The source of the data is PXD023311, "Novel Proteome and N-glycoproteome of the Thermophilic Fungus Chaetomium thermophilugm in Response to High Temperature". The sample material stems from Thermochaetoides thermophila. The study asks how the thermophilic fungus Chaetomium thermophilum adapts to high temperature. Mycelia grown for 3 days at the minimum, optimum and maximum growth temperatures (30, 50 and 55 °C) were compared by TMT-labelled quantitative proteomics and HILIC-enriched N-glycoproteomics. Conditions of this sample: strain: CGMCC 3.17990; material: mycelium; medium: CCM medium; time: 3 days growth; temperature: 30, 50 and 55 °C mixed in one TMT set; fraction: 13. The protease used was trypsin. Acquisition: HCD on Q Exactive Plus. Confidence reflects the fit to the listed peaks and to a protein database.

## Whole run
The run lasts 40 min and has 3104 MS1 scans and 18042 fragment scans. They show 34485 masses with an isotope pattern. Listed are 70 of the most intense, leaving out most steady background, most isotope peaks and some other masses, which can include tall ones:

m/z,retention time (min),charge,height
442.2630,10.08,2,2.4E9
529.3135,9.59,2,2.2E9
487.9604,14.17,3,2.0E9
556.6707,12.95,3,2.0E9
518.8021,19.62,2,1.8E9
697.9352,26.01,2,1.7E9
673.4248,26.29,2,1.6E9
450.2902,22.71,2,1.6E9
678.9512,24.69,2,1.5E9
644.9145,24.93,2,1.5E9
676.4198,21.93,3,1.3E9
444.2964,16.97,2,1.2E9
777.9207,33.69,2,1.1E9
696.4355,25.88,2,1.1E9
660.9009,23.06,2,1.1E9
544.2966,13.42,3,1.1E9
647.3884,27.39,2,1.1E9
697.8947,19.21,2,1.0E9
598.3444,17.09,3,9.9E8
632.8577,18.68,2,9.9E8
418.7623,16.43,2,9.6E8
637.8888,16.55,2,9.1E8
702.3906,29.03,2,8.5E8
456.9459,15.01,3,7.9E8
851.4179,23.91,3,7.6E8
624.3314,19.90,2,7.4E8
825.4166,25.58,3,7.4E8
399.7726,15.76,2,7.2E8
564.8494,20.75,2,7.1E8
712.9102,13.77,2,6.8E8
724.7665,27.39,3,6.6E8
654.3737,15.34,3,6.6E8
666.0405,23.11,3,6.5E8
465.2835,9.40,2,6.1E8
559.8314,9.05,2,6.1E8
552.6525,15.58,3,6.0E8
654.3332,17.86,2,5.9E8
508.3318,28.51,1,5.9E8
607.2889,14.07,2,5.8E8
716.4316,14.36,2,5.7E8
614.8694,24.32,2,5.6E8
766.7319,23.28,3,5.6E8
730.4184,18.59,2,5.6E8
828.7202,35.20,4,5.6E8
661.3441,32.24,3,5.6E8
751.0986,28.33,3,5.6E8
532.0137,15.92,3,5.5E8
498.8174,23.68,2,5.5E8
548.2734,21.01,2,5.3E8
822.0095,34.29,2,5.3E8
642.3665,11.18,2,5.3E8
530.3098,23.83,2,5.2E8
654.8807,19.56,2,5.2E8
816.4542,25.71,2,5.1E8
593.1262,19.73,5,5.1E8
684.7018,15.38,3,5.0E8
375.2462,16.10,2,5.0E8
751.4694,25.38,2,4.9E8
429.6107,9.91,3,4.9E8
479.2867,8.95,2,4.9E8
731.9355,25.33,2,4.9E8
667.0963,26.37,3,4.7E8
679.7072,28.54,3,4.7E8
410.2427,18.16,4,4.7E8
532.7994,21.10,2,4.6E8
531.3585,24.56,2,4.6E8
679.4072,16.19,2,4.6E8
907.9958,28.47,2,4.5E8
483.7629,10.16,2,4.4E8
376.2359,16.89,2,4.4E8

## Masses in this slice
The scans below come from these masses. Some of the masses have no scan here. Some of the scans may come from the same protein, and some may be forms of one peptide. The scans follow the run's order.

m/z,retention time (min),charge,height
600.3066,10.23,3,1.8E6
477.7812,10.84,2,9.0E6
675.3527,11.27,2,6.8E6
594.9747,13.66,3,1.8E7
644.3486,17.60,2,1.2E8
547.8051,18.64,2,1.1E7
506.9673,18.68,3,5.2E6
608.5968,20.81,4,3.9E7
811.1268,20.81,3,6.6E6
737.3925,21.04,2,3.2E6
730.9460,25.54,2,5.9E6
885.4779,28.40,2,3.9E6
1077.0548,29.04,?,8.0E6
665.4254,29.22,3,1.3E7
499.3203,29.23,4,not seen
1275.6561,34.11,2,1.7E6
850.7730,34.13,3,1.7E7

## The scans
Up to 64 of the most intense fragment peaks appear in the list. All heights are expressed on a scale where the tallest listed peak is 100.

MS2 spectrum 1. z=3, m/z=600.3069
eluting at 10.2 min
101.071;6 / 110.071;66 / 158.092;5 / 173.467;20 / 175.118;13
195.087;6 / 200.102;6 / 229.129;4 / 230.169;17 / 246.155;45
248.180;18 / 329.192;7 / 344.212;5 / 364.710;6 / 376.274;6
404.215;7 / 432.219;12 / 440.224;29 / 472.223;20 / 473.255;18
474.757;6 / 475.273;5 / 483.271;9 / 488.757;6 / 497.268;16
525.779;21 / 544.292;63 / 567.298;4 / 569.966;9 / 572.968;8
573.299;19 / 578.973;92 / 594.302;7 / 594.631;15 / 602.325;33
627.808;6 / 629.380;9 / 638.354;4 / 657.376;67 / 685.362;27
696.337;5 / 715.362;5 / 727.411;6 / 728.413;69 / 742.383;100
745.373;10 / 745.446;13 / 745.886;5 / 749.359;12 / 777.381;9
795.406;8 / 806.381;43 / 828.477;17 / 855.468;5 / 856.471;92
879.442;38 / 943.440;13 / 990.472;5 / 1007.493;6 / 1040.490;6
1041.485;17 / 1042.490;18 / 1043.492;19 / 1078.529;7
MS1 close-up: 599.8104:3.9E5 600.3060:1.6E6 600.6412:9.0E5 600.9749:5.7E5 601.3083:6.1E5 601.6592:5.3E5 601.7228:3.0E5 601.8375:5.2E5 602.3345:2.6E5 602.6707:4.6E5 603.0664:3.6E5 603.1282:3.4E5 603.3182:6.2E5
Leading candidate: [TMT6plex]-NEAIAQHGM[Oxidation]GLGEAR (0.99)
Ion assignments: Q immonium (101.071); H immonium (110.071); y1-NH3 (158.092); y1 (175.118); int(HG) (195.087); int(AQ) (200.102); y2-NH3 (229.129); intact tag (230.169); y2 (246.155); b1 (344.212); y4 (432.219); y9-CH4SO++ (440.224); y9++ (472.223); b2 (473.255); b7-NH3++ (488.757); b7++ (497.268); b8++ (525.779); b3 (544.292); precursor-CH4SO+++ (578.973); precursor-H2O+++ (594.302); precursor-NH3+++ (594.631); y6 (602.325); b10++ (627.808); a4 (629.380); b4 (657.376); y7-CH4SO (685.362); b5 (728.413); y8-CH4SO (742.383); y7 (749.359); b13++ (777.381); y8 (806.381); a6 (828.477); b6 (856.471); y9-CH4SO (879.442); y9 (943.440); y10-CH4SO (1007.493)

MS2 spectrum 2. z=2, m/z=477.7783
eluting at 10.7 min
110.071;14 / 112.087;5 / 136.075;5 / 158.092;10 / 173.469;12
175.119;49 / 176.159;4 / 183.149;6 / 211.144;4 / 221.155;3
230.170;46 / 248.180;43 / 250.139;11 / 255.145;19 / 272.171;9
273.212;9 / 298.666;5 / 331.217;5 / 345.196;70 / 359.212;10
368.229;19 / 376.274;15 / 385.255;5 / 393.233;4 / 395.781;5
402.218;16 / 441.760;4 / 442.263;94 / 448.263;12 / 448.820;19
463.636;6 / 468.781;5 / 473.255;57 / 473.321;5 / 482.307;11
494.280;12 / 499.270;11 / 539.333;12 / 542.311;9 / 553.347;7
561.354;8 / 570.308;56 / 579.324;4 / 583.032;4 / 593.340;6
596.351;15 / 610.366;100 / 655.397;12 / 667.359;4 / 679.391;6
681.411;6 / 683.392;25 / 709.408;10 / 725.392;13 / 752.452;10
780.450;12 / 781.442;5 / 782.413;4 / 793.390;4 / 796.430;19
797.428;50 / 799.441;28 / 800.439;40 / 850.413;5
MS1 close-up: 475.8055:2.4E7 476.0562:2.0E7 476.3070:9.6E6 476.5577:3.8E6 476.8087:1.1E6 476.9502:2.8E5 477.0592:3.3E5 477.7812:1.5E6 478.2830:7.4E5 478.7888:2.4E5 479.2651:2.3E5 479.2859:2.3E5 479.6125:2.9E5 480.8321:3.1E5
Leading candidate: [TMT6plex]-N[Deamidated]GPAPLR (0.90)
Ion assignments: R-NH3 immonium (112.087); y1-NH3 (158.092); y1 (175.119); intact tag (230.170); b1 (345.196); y3-NH3 (368.229); y3 (385.255); b2 (402.218); precursor-H2O++ (468.781); b3 (499.270); a4 (542.311); y5 (553.347); b4 (570.308); y6-NH3 (593.340); y6 (610.366); b5 (667.359); a6 (752.452); b6 (780.450)

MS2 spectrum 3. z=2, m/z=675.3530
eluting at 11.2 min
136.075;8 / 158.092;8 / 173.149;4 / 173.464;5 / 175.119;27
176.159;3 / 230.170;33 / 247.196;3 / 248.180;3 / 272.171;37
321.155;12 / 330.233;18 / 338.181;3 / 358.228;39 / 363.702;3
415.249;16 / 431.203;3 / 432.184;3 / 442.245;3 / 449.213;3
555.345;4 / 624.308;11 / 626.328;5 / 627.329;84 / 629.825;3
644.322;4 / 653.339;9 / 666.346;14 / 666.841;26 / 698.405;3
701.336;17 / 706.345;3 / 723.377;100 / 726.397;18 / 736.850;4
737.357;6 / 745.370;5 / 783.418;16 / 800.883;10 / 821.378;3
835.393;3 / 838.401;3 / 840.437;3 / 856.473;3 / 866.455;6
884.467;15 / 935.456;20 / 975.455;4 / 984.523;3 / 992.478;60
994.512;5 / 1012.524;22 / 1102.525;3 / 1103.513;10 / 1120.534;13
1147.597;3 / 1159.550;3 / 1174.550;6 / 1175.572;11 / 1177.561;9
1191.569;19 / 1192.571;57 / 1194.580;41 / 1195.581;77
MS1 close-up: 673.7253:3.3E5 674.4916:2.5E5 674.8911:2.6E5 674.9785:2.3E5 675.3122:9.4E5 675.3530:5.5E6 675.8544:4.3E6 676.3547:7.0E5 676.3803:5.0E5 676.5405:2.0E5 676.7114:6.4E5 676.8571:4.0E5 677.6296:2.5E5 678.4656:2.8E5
Leading candidate: [TMT6plex]-QGPDVGTQYR (0.99)
Ion assignments: Y immonium (136.075); y1-NH3 (158.092); y1 (175.119); intact tag (230.170); y2-NH3 (321.155); a1 (330.233); y2 (338.181); b1 (358.228); b2 (415.249); y3-NH3 (449.213); y5 (624.308); b4 (627.329); precursor-H2O++ (666.346); precursor-NH3++ (666.841); a5 (698.405); y6-NH3 (706.345); y6 (723.377); b5 (726.397); b6 (783.418); y7-NH3 (821.378); y7 (838.401); a7 (856.473); b7-H2O (866.455); b7 (884.467); y8 (935.456); y9-NH3 (975.455); a8 (984.523); y9 (992.478); b8-H2O (994.512); b8 (1012.524)

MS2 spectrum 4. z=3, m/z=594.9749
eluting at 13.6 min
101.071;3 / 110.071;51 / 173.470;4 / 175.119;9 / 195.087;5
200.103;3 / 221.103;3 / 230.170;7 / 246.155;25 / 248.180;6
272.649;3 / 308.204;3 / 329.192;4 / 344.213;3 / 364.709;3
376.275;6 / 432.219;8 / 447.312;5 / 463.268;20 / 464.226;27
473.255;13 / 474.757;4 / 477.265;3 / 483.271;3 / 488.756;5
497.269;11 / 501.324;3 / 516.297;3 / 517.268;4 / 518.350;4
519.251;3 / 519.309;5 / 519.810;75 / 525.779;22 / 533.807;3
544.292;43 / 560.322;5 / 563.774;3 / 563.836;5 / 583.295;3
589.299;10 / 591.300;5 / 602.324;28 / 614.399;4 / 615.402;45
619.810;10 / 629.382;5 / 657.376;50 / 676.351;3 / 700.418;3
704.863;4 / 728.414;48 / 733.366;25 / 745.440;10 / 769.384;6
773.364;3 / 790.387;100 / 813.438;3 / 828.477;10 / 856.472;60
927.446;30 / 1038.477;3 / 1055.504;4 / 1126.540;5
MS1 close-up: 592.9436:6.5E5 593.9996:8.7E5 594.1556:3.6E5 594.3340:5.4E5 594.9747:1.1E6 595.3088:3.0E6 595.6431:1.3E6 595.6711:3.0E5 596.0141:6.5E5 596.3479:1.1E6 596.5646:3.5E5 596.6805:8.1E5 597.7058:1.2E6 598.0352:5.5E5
Compared with scan 1, this peptide measures about 16.00 Da lighter. The peaks in common include that scan's b5, b6, b7++, b8++, y1, y2, y4 and y6. Shifted by that mass, divided by the ion's charge: scan 1's b10++ to 619.810, b13++ to 769.384, y7 to 733.366, y8 to 790.387, y9 to 927.446.
Leading candidate: [TMT6plex]-NEAIAQHGMGLGEAR (0.99)
Ion assignments: Q immonium (101.071); H immonium (110.071); y1 (175.119); int(HG) (195.087); int(AQ) (200.103); intact tag (230.170); y2 (246.155); b1 (344.213); y4 (432.219); y9++ (464.226); b2 (473.255); b7-NH3++ (488.756); b7++ (497.269); a3 (516.297); b8-NH3++ (517.268); y10-H2O++ (519.251); b8++ (525.779); b3 (544.292); y11++ (563.774); precursor-NH3+++ (589.299); b9++ (591.300); y6 (602.324); b10++ (619.810); a4 (629.382); b4 (657.376); b11++ (676.351); a5 (700.418); b12++ (704.863); b5 (728.414); y7 (733.366); b13++ (769.384); y8-NH3 (773.364); y8 (790.387); a6 (828.477); b6 (856.472); y9 (927.446); y10-NH3 (1038.477); y10 (1055.504); y11 (1126.540)

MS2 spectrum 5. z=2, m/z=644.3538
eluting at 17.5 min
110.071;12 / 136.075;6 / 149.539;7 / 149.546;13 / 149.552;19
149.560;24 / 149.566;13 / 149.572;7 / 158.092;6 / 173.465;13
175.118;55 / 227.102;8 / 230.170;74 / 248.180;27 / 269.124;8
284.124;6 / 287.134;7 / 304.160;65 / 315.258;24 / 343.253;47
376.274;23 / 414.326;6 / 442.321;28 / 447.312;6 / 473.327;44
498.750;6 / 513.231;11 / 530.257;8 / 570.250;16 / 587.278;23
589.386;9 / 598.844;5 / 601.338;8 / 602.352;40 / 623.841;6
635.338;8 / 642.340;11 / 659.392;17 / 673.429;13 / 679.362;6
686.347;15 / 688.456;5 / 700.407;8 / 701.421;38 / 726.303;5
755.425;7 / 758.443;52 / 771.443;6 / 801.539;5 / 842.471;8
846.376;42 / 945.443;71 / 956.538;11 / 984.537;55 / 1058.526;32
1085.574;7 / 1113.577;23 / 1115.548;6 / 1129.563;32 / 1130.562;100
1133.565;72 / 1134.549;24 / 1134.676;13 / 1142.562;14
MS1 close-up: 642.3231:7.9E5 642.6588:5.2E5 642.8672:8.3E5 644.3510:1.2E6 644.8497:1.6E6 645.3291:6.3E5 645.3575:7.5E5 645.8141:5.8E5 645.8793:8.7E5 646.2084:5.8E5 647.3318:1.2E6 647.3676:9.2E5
Leading candidate: [TMT6plex]-LVC[Carbamidomethyl]VGPEER (0.90)
Ion assignments: y1-NH3 (158.092); y1 (175.118); int(PE) (227.102); intact tag (230.170); int(GPE) (284.124); y2-NH3 (287.134); y2 (304.160); a1 (315.258); b1 (343.253); a2 (414.326); b2 (442.321); y4-NH3 (513.231); y4 (530.257); y5-NH3 (570.250); y5 (587.278); b3 (602.352); precursor-H2O++ (635.338); a4 (673.429); y6 (686.347); b4 (701.421); b5 (758.443); y7 (846.376); y8 (945.443); a7 (956.538); b7 (984.537); b8 (1113.577)

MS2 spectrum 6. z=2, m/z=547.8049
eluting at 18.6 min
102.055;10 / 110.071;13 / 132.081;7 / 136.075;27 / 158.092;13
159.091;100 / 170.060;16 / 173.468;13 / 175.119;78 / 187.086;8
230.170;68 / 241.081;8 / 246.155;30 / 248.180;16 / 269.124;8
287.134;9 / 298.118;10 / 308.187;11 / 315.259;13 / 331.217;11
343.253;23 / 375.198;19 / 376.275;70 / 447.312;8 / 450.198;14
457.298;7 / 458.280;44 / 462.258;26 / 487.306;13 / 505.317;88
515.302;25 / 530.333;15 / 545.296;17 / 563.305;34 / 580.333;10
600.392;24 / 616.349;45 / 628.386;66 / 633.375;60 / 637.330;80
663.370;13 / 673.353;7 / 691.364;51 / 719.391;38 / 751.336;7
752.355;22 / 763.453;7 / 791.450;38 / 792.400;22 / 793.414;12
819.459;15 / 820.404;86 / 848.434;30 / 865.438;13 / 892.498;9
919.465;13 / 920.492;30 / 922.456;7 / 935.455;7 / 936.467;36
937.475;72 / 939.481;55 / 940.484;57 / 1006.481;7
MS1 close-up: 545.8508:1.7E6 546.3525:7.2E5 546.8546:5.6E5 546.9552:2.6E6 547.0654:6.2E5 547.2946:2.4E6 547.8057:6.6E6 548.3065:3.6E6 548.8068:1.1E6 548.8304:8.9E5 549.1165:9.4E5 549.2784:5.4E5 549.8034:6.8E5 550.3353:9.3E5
Leading candidate: [TMT6plex]-LN[Deamidated]GIYER (0.99)
Ion assignments: E immonium (102.055); Y immonium (136.075); y1-NH3 (158.092); y1 (175.119); intact tag (230.170); y2-NH3 (287.134); a1 (315.259); b1 (343.253); y3-NH3 (450.198); b2 (458.280); a3 (487.306); b3 (515.302); a4 (600.392); b4 (628.386); y5 (637.330); y6 (752.355); a5 (763.453); b5 (791.450); a6 (892.498); b6 (920.492)

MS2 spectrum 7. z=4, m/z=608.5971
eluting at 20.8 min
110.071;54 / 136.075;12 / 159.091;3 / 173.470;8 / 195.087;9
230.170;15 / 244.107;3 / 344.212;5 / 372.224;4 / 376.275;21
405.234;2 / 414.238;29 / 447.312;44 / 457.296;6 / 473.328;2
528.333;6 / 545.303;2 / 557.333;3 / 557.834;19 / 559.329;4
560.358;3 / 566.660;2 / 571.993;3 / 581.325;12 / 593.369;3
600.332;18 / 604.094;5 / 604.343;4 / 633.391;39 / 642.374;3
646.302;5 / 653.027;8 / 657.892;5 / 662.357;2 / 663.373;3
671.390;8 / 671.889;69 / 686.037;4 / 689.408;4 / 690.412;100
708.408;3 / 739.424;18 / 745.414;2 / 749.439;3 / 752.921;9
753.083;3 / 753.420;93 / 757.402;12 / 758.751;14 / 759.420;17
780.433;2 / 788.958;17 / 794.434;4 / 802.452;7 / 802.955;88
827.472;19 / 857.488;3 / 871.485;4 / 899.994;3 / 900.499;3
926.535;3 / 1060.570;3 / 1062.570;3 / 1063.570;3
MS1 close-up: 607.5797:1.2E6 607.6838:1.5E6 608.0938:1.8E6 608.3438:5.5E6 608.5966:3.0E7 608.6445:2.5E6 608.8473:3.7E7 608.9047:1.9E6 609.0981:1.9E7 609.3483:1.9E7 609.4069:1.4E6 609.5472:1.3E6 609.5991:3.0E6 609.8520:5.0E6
Leading candidate: [TMT6plex]-NLANDK[TMT6plex]VEYVHGWAK[TMT6plex] (0.99)
Ion assignments: H immonium (110.071); Y immonium (136.075); W immonium (159.091); int(HG) (195.087); intact tag (230.170); int(GW) (244.107); b1 (344.212); y1 (376.275); y5++ (414.238); y2 (447.312); b2 (457.296); b3 (528.333); y7++ (545.303); b6++ (557.834); b11+++ (581.325); b12+++ (600.332); precursor-H2O++++ (604.094); precursor-NH3++++ (604.343); y3 (633.391); b4 (642.374); b13+++ (662.357); b8-NH3++ (663.373); b8++ (671.889); b14+++ (686.037); y4 (690.412); int(K[TMT6plex]VEY) (749.439); b9++ (753.420); b5 (757.402); b10-NH3++ (794.434); b10++ (802.955); y5 (827.472); b11++ (871.485); b12++ (899.994); b12++ isotope (900.499); y6 (926.535)

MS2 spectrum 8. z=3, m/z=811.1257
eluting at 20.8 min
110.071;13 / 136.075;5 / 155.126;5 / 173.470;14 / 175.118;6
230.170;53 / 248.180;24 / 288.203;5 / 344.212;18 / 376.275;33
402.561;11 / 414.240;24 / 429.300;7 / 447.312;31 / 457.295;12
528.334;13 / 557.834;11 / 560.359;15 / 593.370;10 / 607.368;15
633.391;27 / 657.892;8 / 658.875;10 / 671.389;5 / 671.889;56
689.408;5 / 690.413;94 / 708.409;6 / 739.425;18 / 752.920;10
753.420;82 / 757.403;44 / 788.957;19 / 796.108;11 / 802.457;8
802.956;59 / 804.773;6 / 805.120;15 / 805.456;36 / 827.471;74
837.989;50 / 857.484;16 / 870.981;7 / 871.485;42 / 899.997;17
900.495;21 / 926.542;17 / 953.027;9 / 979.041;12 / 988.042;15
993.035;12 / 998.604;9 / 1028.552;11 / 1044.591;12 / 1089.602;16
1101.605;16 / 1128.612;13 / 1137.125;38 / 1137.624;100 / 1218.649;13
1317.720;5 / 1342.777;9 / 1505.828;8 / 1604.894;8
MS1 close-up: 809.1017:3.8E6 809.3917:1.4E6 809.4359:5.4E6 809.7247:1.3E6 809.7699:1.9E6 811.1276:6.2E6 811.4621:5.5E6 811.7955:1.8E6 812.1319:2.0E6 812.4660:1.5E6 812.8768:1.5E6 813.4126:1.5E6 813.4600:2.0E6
The same neutral mass as scan 7, in a different charge state and at about the same time. Recurring here: scan 7's b12++, y1, y2, y3, y4, y5, y5++ and y6.
Leading candidate: [TMT6plex]-NLANDK[TMT6plex]VEYVHGWAK[TMT6plex] (0.99)
Ion assignments: H immonium (110.071); Y immonium (136.075); intact tag (230.170); b1 (344.212); y1 (376.275); y5++ (414.240); a2 (429.300); y2 (447.312); b2 (457.295); b3 (528.334); b6++ (557.834); b7++ (607.368); y3 (633.391); b8++ (671.889); y4 (690.413); b9++ (753.420); b5 (757.403); b10++ (802.956); precursor-H2O+++ (805.120); precursor-NH3+++ (805.456); y5 (827.471); y10++ (837.989); b11++ (871.485); b12++ (899.997); b12++ isotope (900.495); y6 (926.542); y13-H2O++ (979.041); y13++ (988.042); b13++ (993.035); b14++ (1028.552); y14++ (1044.591); y7 (1089.602); y8 (1218.649); y9 (1317.720); b8 (1342.777); b9 (1505.828); b10 (1604.894)

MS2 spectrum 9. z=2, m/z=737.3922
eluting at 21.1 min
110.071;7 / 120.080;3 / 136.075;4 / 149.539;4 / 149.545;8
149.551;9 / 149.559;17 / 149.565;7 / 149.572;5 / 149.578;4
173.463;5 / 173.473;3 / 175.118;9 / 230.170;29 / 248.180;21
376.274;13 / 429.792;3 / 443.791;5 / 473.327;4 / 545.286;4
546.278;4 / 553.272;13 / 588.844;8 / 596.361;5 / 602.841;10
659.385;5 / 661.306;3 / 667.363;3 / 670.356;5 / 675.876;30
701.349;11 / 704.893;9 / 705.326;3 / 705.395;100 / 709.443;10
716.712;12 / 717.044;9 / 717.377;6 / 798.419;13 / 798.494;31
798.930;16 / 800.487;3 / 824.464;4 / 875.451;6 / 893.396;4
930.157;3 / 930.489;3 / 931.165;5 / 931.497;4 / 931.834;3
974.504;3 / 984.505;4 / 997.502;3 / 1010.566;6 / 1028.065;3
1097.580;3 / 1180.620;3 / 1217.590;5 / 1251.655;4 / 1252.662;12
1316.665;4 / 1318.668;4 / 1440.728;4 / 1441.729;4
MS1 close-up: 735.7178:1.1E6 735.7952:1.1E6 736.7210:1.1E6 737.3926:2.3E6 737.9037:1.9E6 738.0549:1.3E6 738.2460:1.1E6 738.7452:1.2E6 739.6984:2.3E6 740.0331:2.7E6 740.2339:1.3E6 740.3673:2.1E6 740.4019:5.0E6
Leading candidate: [TMT6plex]-M[Oxidation]LC[Carbamidomethyl]DLGYK[TMT6plex] (0.90)
Ion assignments: Y immonium (136.075); intact tag (230.170); y1 (376.274); y3 (596.361); b4-CH4SO (701.349); precursor-CH4SO++ (705.395); y4 (709.443); y5 (824.464); y6 (984.505); y7 (1097.580)

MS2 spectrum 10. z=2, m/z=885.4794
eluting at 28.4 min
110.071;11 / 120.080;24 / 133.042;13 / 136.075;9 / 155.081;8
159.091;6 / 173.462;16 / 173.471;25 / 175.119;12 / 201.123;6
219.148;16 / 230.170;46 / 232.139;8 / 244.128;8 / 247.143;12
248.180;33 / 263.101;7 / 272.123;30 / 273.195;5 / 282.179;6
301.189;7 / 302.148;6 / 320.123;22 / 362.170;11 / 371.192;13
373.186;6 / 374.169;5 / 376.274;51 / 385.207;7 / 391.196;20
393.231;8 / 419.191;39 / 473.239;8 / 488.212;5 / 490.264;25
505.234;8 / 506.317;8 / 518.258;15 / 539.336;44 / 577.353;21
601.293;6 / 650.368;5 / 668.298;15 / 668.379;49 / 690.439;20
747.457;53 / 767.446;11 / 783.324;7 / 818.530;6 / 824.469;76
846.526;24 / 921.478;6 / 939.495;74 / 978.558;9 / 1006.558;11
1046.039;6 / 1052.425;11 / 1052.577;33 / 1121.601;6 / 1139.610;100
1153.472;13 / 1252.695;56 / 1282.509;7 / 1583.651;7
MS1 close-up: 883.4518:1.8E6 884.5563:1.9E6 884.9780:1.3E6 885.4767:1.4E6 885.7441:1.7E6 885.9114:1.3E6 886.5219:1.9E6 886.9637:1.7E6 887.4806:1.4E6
Leading candidate: VFDGVISIDGVEYK[TMT6plex] (0.99)
Ion assignments: F immonium (120.080); Y immonium (136.075); int(IS) (201.123); a2 (219.148); intact tag (230.170); b2 (247.143); int(FD) (263.101); int(DGV) (272.123); int(FDG) (320.123); b3 (362.170); y1 (376.274); int(DGVI) (385.207); a4 (391.196); b4 (419.191); a5 (490.264); b5 (518.258); y2 (539.336); y3-H2O (650.368); y3 (668.379); y4 (767.446); y5 (824.469); y6-H2O (921.478); y6 (939.495); y7 (1052.577); y8-H2O (1121.601); y8 (1139.610); y9 (1252.695)

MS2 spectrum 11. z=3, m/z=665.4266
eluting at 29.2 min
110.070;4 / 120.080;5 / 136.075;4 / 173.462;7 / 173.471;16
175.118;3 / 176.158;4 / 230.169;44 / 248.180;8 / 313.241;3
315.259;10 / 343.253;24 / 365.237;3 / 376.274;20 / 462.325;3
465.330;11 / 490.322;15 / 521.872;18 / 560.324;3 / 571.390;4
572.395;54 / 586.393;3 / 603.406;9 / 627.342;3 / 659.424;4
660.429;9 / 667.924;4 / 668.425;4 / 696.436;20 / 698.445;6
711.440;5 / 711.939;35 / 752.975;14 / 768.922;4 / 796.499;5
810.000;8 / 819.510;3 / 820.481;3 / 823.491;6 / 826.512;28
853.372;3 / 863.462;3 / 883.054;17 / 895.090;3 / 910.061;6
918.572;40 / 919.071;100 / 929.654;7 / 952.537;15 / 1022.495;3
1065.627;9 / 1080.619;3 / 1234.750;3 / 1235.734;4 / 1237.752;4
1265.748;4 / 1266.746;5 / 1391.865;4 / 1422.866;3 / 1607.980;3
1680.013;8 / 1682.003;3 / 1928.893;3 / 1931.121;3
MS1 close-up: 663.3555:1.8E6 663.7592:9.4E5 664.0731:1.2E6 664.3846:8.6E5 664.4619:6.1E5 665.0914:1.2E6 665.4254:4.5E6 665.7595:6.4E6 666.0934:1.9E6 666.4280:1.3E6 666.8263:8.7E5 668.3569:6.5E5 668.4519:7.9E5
Leading candidate: [TMT6plex]-LFLGYEIK[TMT6plex]PVK[TMT6plex] (0.99)
Ion assignments: F immonium (120.080); Y immonium (136.075); intact tag (230.169); a1 (315.259); b1 (343.253); y1 (376.274); a2 (462.325); y4++ (465.330); b2 (490.322); y5++ (521.872); y3 (572.395); y6++ (586.393); b3 (603.406); precursor-H2O+++ (659.424); b4 (660.429); y7++ (667.924); y7++ isotope (668.425); y8++ (696.436); b8++ (711.939); y9++ (752.975); b10++ (810.000); b5 (823.491); y10++ (826.512); y4 (929.654); b6 (952.537); y8 (1391.865); b8 (1422.866)

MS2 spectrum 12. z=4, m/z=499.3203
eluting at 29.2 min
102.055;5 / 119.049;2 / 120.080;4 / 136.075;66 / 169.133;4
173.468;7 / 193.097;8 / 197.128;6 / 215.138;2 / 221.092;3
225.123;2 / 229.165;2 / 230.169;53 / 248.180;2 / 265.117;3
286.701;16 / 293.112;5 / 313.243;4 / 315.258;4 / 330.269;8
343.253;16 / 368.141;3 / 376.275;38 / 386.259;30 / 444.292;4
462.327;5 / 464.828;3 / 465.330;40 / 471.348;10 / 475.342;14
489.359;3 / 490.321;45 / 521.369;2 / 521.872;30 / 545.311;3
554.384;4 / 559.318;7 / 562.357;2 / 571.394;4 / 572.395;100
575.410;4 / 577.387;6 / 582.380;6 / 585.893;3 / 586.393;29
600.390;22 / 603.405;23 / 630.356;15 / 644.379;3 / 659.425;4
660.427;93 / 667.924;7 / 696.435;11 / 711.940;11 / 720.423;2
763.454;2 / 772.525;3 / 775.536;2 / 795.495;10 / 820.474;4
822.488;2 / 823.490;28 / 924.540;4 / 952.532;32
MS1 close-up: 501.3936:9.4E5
Same neutral mass as scan 11, in a different charge state and at about the same time. Shared peaks include that scan's b8++, y1, y3, y4++, y5++, y6++, y7++ and y8++.
Leading candidate: [TMT6plex]-LFLGYEIK[TMT6plex]PVK[TMT6plex] (0.99)
Ion assignments: E immonium (102.055); F immonium (120.080); Y immonium (136.075); int(PV-CO) (169.133); int(GY-CO) (193.097); int(PV) (197.128); int(GY) (221.092); intact tag (230.169); int(YE-CO) (265.117); y3++ (286.701); int(YE) (293.112); a1 (315.258); b1 (343.253); y1 (376.275); a2 (462.327); y4++ (465.330); int(IK[TMT6plex]) (471.348); y2 (475.342); b2 (490.321); y5++ (521.872); y3-H2O (554.384); y3 (572.395); a3 (575.410); y6-H2O++ (577.387); int(EIK[TMT6plex]-H2O) (582.380); y6++ (586.393); int(EIK[TMT6plex]) (600.390); b3 (603.405); b4 (660.427); y7++ (667.924); y8++ (696.435); b8++ (711.940); int(YEIK[TMT6plex]) (763.454); a5 (795.495); b5 (823.490); a6 (924.540); b6 (952.532)

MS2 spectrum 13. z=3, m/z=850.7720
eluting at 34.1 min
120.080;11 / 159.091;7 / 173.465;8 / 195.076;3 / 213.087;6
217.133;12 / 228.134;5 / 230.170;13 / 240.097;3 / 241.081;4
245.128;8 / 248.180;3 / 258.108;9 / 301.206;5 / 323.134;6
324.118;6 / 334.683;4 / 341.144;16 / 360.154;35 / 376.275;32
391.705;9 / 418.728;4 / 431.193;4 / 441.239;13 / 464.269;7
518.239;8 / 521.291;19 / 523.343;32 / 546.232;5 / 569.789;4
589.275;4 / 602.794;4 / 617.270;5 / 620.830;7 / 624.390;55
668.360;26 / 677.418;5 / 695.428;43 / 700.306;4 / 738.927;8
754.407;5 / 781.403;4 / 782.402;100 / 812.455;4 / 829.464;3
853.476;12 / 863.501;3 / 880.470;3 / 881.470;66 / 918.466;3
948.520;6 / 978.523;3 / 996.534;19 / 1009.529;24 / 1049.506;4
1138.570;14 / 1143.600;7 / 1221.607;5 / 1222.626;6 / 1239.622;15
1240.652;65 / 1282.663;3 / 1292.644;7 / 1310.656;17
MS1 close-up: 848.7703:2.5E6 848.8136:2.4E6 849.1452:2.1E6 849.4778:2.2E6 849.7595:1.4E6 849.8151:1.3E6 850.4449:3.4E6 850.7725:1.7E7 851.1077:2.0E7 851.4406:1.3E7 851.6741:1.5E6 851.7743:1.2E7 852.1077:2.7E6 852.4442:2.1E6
Leading candidate: [TMT6plex]-AYGFNVQETAPFDWATFK[TMT6plex] (0.99)
Ion assignments: F immonium (120.080); W immonium (159.091); int(PF-CO) (217.133); int(VQ) (228.134); intact tag (230.170); int(QE-H2O) (240.097); int(PF) (245.128); int(QE) (258.108); b1 (301.206); int(PFD) (360.154); y1 (376.275); int(APFD) (431.193); b2 (464.269); b3 (521.291); y2 (523.343); int(PFDW) (546.232); int(PFDWA) (617.270); y8++ (620.830); y3 (624.390); b4 (668.360); y4-H2O (677.418); y4 (695.428); a5 (754.407); b5 (782.402); a6 (853.476); y5-H2O (863.501); b6 (881.470); y6-H2O (978.523); y6 (996.534); b7 (1009.529); b8 (1138.570); y7 (1143.600); b9-H2O (1221.607); b9 (1239.622); y8 (1240.652); a10 (1282.663); b10-H2O (1292.644); b10 (1310.656)

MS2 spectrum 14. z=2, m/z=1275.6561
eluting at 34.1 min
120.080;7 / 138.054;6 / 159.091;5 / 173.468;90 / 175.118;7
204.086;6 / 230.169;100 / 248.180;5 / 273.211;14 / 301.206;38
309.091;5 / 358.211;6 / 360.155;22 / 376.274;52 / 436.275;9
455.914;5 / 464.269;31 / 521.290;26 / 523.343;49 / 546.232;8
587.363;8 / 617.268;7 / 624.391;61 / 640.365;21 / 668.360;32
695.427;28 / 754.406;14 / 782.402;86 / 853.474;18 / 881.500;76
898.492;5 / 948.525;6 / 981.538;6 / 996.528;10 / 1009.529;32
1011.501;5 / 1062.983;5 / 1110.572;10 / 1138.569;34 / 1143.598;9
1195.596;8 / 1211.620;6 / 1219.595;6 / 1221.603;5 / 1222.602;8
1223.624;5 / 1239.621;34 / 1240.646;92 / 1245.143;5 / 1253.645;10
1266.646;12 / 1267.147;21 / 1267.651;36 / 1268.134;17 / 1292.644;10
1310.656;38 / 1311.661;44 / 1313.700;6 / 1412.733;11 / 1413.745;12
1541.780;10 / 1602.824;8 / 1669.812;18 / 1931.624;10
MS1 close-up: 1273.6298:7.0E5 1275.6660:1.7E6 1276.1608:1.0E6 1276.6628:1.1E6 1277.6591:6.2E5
Same neutral mass as scan 13, in a different charge state and at about the same time. The peaks in common include scan 13's b10, y1, y2, y3, y4, y6, y7 and y8.
Leading candidate: [TMT6plex]-AYGFNVQETAPFDWATFK[TMT6plex] (0.99)
Ion assignments: F immonium (120.080); W immonium (159.091); intact tag (230.169); a1 (273.211); b1 (301.206); int(PFD) (360.155); y1 (376.274); a2 (436.275); b2 (464.269); b3 (521.290); y2 (523.343); int(PFDW) (546.232); int(PFDWA) (617.268); y3 (624.391); a4 (640.365); b4 (668.360); y4 (695.427); a5 (754.406); b5 (782.402); y5 (881.500); a7 (981.538); y6 (996.528); b7 (1009.529); a8 (1110.572); b8 (1138.569); y7 (1143.598); a9 (1211.620); b9-H2O (1221.603); y8-NH3 (1223.624); b9 (1239.621); y8 (1240.646); precursor-H2O++ (1266.646); precursor-NH3++ (1267.147); precursor-NH3++ isotope (1267.651); b10-H2O (1292.644); b10 (1310.656); b10 isotope (1311.661); y10 (1412.733); y10 isotope (1413.745); y11 (1541.780); b13 (1669.812)

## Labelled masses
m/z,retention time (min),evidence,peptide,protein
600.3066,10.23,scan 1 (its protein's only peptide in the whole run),[TMT6plex]-NEAIAQHGM[Oxidation]GLGEAR,Uncharacterized protein (G0S9T7) (rests on one peptide)
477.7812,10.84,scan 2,[TMT6plex]-N[Deamidated]GPAPLR,Putative ubiquitin fusion degradation protein (G0RYC4)
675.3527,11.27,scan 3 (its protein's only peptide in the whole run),[TMT6plex]-QGPDVGTQYR,peptide-methionine (S)-S-oxide reductase (G0SI17) (rests on one peptide)
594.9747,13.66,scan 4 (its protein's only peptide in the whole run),[TMT6plex]-NEAIAQHGMGLGEAR,Uncharacterized protein (G0S9T7) (rests on one peptide)
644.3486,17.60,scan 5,[TMT6plex]-LVC[Carbamidomethyl]VGPEER,Glutathione reductase (G0RZ70)
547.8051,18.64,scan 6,[TMT6plex]-LN[Deamidated]GIYER,Glutathione reductase (G0RZ70)
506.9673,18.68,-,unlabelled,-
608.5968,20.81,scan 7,[TMT6plex]-NLANDK[TMT6plex]VEYVHGWAK[TMT6plex],Glutathione reductase (G0RZ70)
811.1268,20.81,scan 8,[TMT6plex]-NLANDK[TMT6plex]VEYVHGWAK[TMT6plex],Glutathione reductase (G0RZ70)
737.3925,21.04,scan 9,[TMT6plex]-M[Oxidation]LC[Carbamidomethyl]DLGYK[TMT6plex],2-isopropylmalate synthase (G0S142)
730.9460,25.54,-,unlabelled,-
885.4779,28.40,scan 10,VFDGVISIDGVEYK[TMT6plex],2-isopropylmalate synthase (G0S142)
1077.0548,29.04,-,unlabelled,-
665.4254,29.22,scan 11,[TMT6plex]-LFLGYEIK[TMT6plex]PVK[TMT6plex],Putative ubiquitin fusion degradation protein (G0RYC4)
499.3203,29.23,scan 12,[TMT6plex]-LFLGYEIK[TMT6plex]PVK[TMT6plex],Putative ubiquitin fusion degradation protein (G0RYC4)
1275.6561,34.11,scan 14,[TMT6plex]-AYGFNVQETAPFDWATFK[TMT6plex],Glutathione reductase (G0RZ70)
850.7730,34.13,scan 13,[TMT6plex]-AYGFNVQETAPFDWATFK[TMT6plex],Glutathione reductase (G0RZ70)

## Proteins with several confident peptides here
- Scans 2, 11 and 12: 2 peptides of Putative ubiquitin fusion degradation protein (CTHT_0006190, G0RYC4, Chaetomium thermophilum). These scans cover residues 305-311 and 317-327 of its 368 residues.
- Scans 5, 6, 7, 8, 13 and 14: 4 peptides of Glutathione reductase (CTHT_0001910, G0RZ70, Chaetomium thermophilum). These scans cover residues 72-89, 99-120 and 412-420 of its 469 residues.
- Scans 9 and 10: 2 peptides of 2-isopropylmalate synthase (CTHT_0012270, G0S142, Chaetomium thermophilum). These scans cover residues 62-69 and 485-498 of its 614 residues.